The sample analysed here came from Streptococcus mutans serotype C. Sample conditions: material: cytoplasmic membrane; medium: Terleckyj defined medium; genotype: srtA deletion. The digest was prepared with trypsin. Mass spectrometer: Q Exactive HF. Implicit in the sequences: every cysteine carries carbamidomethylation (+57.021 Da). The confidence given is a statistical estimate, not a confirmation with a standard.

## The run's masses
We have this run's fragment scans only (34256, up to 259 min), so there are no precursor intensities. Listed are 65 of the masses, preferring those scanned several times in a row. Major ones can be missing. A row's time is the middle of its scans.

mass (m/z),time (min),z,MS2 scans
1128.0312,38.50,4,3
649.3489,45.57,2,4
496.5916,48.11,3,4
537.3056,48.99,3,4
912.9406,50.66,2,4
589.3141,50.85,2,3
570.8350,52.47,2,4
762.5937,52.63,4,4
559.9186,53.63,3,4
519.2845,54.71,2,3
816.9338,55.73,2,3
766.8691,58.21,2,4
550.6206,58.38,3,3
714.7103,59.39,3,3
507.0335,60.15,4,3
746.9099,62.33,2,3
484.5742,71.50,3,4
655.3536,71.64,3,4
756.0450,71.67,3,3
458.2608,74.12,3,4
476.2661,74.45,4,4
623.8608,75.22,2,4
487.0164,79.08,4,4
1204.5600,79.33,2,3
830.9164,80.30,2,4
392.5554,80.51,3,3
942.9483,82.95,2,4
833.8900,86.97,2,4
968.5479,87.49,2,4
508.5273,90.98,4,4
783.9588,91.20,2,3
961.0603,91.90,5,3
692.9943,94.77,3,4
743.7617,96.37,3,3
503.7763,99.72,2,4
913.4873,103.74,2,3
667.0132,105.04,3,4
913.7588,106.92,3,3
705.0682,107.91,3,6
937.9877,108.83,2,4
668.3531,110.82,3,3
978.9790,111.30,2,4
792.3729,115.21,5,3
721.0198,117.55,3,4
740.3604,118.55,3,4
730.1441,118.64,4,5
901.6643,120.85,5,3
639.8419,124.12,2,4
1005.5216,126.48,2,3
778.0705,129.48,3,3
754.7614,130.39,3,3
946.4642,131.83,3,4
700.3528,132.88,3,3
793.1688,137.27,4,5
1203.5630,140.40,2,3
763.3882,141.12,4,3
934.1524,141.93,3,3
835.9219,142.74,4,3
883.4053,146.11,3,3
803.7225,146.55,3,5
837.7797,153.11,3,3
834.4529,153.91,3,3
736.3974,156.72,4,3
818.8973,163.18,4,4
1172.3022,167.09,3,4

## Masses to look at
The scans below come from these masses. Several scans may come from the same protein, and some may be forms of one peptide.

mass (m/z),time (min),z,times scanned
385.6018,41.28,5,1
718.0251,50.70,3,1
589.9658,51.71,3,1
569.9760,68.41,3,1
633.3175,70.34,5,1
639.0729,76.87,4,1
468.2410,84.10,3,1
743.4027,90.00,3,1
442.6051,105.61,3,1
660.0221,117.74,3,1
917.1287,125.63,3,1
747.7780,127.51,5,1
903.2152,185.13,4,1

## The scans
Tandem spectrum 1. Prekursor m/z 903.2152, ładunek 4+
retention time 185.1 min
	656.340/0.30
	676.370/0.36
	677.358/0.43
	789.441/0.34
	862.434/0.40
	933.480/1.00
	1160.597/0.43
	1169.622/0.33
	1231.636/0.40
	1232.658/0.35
Candidate: ISAYQILLAQAQSMFANETNALANLANATAMLNK
ID confidence: 0.60
Fragment assignments:
677.358 → y6
862.434 → y8
933.480 → y9
1160.597 → y11
1231.636 → y12
676.370 → b6
789.441 → b7

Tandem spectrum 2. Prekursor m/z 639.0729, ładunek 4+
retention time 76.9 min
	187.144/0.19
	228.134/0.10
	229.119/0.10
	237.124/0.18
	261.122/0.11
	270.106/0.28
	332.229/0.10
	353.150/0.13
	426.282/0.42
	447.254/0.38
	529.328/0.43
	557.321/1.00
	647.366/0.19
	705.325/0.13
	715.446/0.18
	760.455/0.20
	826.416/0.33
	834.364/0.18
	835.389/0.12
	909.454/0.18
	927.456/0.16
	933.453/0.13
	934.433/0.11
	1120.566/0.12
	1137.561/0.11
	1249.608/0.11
Candidate: RVIGMPGDTITYENDMLSIN[Deamidated]GKK
ID confidence: 0.90
Fragment assignments:
332.229 → y3
447.254 → y4
647.366 → y6
760.455 → y7
1120.566 → y10
1249.608 → y11
426.282 → b4
557.321 → b5
826.416 → b8
927.456 → b9
909.454 → b9-18
529.328 → a5
229.119 → int. IN[Deamidated]
270.106 → int. PGD

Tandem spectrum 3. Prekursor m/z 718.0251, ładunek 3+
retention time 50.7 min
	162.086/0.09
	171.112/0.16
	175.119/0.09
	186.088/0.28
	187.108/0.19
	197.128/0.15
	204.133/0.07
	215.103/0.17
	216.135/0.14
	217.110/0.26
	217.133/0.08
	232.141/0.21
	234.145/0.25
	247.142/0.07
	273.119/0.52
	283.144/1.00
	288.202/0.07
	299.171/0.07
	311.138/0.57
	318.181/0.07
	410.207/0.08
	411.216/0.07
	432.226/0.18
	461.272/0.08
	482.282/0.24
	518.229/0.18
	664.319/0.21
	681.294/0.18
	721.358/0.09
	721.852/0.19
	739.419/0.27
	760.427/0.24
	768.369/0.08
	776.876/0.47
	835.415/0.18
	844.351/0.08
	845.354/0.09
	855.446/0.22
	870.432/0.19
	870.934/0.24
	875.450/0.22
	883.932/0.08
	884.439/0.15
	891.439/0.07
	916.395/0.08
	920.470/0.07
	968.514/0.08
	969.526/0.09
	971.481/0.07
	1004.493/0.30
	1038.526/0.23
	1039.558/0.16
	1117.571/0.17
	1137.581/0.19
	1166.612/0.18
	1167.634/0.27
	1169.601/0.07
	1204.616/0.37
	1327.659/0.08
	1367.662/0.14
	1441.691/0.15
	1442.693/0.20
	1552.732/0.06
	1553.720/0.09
Candidate: SGQIDVANYSLEDGNKNISK
ID confidence: 0.99
Fragment assignments:
234.145 → y2
461.272 → y4
760.427 → y7
875.450 → y8
1004.493 → y9
1117.571 → y10
1204.616 → y11
1367.662 → y12
1552.732 → y14
776.876 → y14(2+)
883.932 → y16(2+)
273.119 → b3
216.135 → y2-18
768.369 → y14-17(2+)
299.171 → int. GQI
884.439 → y16(2+) M+1
Probably mixed in: YFVAVQNCGAALDKEGHLR, charge 3, m/z 716.69; its peaks: y1 175.119, y2 288.202, b2 311.138, b3 410.207, y4 482.282, y6 739.419, y11 1166.612

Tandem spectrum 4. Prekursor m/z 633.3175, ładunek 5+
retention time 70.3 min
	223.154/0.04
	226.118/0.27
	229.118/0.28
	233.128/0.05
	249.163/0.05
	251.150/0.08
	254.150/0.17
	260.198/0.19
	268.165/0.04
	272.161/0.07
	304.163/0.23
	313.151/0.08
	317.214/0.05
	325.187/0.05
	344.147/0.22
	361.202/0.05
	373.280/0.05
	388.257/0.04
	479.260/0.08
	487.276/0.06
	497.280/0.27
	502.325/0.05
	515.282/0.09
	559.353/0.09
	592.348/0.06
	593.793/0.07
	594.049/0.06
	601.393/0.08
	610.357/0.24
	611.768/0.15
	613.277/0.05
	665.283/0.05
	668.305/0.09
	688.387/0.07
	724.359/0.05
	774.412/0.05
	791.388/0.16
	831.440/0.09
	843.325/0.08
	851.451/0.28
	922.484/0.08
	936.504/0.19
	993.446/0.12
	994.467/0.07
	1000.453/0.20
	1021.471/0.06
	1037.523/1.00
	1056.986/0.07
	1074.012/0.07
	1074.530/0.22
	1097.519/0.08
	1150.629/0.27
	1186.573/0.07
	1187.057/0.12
Candidate: IATAGTLYPQSYHDDHNKLTGYDVEILK
ID confidence: 0.90
Fragment assignments:
260.198 → y2
373.280 → y3
502.325 → y4
601.393 → y5
936.504 → y8
1150.629 → y10
1074.012 → y18(2+)
1186.573 → y20(2+)
791.388 → y20(3+)
515.282 → b6
688.387 → y12-17(2+)
268.165 → b3-18
497.280 → b6-18
610.357 → b7-18
254.150 → int. GTL-18
272.161 → int. GTL
313.151 → int. PQS
344.147 → int. DVE
613.277 → int. PQSYH

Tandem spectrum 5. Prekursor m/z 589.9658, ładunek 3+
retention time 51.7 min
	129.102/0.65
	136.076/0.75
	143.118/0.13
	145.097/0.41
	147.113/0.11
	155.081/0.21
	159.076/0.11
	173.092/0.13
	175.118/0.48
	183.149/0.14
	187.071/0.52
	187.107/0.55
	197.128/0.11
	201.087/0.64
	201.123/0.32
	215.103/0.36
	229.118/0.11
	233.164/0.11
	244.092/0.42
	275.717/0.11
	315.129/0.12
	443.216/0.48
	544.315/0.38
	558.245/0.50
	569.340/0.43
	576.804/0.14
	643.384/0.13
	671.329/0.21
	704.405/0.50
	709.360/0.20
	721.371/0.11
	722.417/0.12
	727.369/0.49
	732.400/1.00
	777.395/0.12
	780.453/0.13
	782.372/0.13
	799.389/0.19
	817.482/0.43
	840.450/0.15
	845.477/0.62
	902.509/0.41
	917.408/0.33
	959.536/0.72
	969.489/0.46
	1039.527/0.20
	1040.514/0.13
Candidate: EVNRLDLEQLDMHR
ID confidence: 0.99
Fragment assignments:
175.118 → y1
443.216 → y3
558.245 → y4
671.329 → y5
799.389 → y6
229.118 → b2
727.369 → b6
840.450 → b7
969.489 → b8
709.360 → b6-18
201.123 → a2

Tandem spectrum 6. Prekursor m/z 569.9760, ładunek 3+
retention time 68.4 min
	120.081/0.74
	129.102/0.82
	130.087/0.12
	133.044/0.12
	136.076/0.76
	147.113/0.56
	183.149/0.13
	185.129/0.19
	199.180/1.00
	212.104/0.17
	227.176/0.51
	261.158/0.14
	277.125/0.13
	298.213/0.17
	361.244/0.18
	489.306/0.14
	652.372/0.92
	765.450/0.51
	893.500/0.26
Candidate: ILAAASCQQLYQTLK
ID confidence: 0.99
Fragment assignments:
147.113 → y1
361.244 → y3
489.306 → y4
652.372 → y5
765.450 → y6
893.500 → y7
227.176 → b2
298.213 → b3
129.102 → y1-18
130.087 → y1-17
199.180 → a2
185.129 → int. LA
133.044 → immonium C(cam)
136.076 → immonium Y

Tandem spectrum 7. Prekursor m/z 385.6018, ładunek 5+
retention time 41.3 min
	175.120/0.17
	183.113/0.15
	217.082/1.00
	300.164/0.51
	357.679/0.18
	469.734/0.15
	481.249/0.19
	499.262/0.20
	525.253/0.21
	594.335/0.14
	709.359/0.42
Candidate: EVNRLDLEQLDMHRR
ID confidence: 0.90
Fragment assignments:
175.120 → y1
300.164 → y4(2+)
357.679 → y5(2+)
499.262 → b4
469.734 → y7-17(2+)
481.249 → b4-18
594.335 → b5-18
709.359 → b6-18

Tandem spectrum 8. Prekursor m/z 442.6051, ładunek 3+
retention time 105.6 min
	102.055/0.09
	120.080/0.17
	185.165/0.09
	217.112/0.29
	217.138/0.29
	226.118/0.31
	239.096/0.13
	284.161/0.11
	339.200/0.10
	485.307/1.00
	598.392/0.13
Candidate: TTVLEAILPQLK
ID confidence: 0.60
Fragment assignments:
485.307 → y4
598.392 → y5
284.161 → b3-18
226.118 → int. PQ
339.200 → int. LPQ
102.055 → immonium E

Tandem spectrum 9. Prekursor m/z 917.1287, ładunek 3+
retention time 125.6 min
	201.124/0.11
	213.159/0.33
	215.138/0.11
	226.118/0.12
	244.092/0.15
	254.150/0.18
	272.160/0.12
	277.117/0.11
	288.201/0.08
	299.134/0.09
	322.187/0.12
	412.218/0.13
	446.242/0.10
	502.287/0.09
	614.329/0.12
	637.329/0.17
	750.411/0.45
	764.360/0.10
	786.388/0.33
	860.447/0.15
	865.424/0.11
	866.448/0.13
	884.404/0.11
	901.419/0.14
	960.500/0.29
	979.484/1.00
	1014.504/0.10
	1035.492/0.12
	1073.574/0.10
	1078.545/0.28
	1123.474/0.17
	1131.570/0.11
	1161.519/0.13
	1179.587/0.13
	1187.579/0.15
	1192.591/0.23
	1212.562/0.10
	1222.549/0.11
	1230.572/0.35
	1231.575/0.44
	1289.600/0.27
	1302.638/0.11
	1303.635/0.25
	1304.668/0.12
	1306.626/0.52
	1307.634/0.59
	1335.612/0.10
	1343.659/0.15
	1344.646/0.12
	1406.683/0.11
Candidate: LKVEDNSDLSELVNNVNDLSEVFR as its M+1 isotope
ID confidence: 0.95
Fragment assignments:
322.187 → y2
637.329 → y5
750.411 → y6
865.424 → y7
979.484 → y8
1078.545 → y9
1192.591 → y10
1306.626 → y11
786.388 → b7
901.419 → b8
1014.504 → b9
1230.572 → b11
1343.659 → b12
1289.600 → y11-17
884.404 → b8-17
1212.562 → b11-18
201.124 → int. LS
213.159 → int. LV
1231.575 → b11 M+1
1307.634 → y11 M+1

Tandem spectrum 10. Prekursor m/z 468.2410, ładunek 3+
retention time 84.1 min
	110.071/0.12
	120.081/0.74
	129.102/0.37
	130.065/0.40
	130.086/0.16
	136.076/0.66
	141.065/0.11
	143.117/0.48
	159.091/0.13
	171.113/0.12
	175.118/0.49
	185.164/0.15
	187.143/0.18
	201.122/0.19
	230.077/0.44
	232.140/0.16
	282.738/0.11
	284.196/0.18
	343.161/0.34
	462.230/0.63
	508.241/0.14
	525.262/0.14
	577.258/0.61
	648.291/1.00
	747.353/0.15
Candidate: DNLVTIVADSAER
ID confidence: 0.90
Fragment assignments:
175.118 → y1
462.230 → y4
577.258 → y5
648.291 → y6
747.353 → y7
230.077 → b2
343.161 → b3
525.262 → b5-18
143.117 → int. VA-28
171.113 → int. VA
201.122 → int. VT
284.196 → int. IVA

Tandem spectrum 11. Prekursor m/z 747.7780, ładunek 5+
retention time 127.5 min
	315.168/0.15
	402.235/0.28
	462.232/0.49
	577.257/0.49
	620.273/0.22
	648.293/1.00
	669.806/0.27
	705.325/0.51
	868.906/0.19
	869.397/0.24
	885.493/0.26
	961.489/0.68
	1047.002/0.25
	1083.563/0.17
Compared with scan 10, this peptide measures about 2332.15 Da heavier. The peaks in common include that scan's y4, y5 and y6.
Candidate: RIDDDSHVDWVAVNGGIIEIKDNLVTIVADSAER
ID confidence: 0.60
Fragment assignments:
462.232 → y4
577.257 → y5
648.293 → y6
961.489 → y9
620.273 → b10(2+)
669.806 → b11(2+)
705.325 → b12(2+)
868.906 → b16(2+)

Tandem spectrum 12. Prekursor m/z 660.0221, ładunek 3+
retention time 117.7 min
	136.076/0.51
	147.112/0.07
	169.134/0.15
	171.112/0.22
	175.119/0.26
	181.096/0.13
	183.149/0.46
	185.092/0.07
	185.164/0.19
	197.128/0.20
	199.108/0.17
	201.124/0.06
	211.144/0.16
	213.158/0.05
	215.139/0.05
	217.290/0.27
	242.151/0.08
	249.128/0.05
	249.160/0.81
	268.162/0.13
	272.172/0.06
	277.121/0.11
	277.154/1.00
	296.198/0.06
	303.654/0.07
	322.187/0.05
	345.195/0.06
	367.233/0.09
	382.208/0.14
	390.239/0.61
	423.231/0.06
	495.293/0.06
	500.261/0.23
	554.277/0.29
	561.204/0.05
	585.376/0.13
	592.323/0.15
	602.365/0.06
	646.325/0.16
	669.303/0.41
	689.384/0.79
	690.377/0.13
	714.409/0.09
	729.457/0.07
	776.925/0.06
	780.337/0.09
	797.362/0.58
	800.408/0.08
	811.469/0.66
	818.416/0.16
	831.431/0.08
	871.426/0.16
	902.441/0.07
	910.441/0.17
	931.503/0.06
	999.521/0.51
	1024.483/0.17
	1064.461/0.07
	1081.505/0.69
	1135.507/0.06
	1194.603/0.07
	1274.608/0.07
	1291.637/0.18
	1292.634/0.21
Candidate: LYLVPTPIGNLQDMTFR
ID confidence: 0.99
Fragment assignments:
175.119 → y1
322.187 → y2
423.231 → y3
554.277 → y4
669.303 → y5
797.362 → y6
910.441 → y7
1024.483 → y8
1081.505 → y9
1194.603 → y10
1291.637 → y11
646.325 → y11(2+)
277.154 → b2
390.239 → b3
780.337 → y6-17
1274.608 → y11-17
249.160 → a2
169.134 → int. VP-28
171.112 → int. IG
181.096 → int. PT-18
183.149 → int. PI-28
185.164 → int. LV-28
197.128 → int. VP
199.108 → int. PT
211.144 → int. PI
213.158 → int. LV
242.151 → int. LQ
382.208 → int. PIGN
495.293 → int. PIGNL
136.076 → immonium Y
1292.634 → y11 M+1

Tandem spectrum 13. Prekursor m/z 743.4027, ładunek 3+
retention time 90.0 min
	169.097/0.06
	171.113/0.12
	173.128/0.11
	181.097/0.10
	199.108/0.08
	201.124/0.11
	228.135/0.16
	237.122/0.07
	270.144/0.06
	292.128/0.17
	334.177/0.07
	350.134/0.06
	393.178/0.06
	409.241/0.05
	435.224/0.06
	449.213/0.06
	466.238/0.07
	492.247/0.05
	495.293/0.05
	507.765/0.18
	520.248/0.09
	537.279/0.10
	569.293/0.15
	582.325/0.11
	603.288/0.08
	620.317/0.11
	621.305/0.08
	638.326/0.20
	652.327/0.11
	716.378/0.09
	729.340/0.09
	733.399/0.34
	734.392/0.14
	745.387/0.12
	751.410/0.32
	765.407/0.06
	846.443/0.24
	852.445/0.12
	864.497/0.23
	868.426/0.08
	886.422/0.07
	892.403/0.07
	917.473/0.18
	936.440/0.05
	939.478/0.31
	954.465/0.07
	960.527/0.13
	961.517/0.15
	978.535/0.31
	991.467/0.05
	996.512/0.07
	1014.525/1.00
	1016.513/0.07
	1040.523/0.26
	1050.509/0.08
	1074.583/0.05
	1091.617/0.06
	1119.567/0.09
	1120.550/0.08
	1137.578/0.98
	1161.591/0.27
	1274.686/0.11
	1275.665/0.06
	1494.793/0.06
Candidate: QSHLATILNIPTSSLNEYVK
ID confidence: 0.99
Fragment assignments:
409.241 → y3
652.327 → y5
765.407 → y6
852.445 → y7
939.478 → y8
1040.523 → y9
1137.578 → y10
569.293 → y10(2+)
466.238 → b4
537.279 → b5
638.326 → b6
751.410 → b7
864.497 → b8
978.535 → b9
1091.617 → b10
1119.567 → y10-18
1120.550 → y10-17
449.213 → b4-17
520.248 → b5-17
620.317 → b6-18
621.305 → b6-17
733.399 → b7-18
960.527 → b9-18
961.517 → b9-17
1074.583 → b10-17
171.113 → int. PT-28
173.128 → int. SL-28
181.097 → int. PT-18
199.108 → int. PT
201.124 → int. SL
228.135 → int. LN

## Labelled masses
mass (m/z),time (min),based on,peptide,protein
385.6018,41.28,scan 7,EVNRLDLEQLDMHRR,tmk
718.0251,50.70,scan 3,SGQIDVANYSLEDGNKNISK,Transporter substrate-binding domain-containing protein (A0AAX1K3N5)
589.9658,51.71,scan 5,EVNRLDLEQLDMHR,tmk
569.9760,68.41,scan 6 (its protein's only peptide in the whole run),ILAAASCQQLYQTLK,GNAT family N-acetyltransferase (A0AAX1K4A8) (rests on one peptide)
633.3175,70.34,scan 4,IATAGTLYPQSYHDDHNKLTGYDVEILK,Transporter substrate-binding domain-containing protein (A0AAX1K3N5)
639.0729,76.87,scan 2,RVIGMPGDTITYENDMLSIN[Deamidated]GKK,lepB
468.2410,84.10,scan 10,DNLVTIVADSAER,atpC
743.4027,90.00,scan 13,QSHLATILNIPTSSLNEYVK,Transcriptional regulator (A0A0H5BB73)
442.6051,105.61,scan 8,TTVLEAILPQLK (uncertain),"tmk, if the peptide is right"
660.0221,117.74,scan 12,LYLVPTPIGNLQDMTFR,rsmI
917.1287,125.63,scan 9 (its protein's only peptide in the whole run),LKVEDNSDLSELVNNVNDLSEVFR as its M+1 isotope,vicK (rests on one peptide)
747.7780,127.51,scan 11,RIDDDSHVDWVAVNGGIIEIKDNLVTIVADSAER (uncertain),"atpC, if the peptide is right"
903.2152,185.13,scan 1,ISAYQILLAQAQSMFANETNALANLANATAMLNK (uncertain),"GAF domain-containing protein (A0AAX1K2S2), if the peptide is right"

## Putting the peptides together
- Scans 3 and 4: 2 peptides of Transporter substrate-binding domain-containing protein (IGS65_002235, A0AAX1K3N5). These scans cover residues 43-70 and 96-115 of its 283 residues.
- Scans 5 and 7: 2 peptides of Thymidylate kinase (tmk, Q8DSU6). These scans cover residues 155-169 of its 212 residues. Scan 8 may belong here too.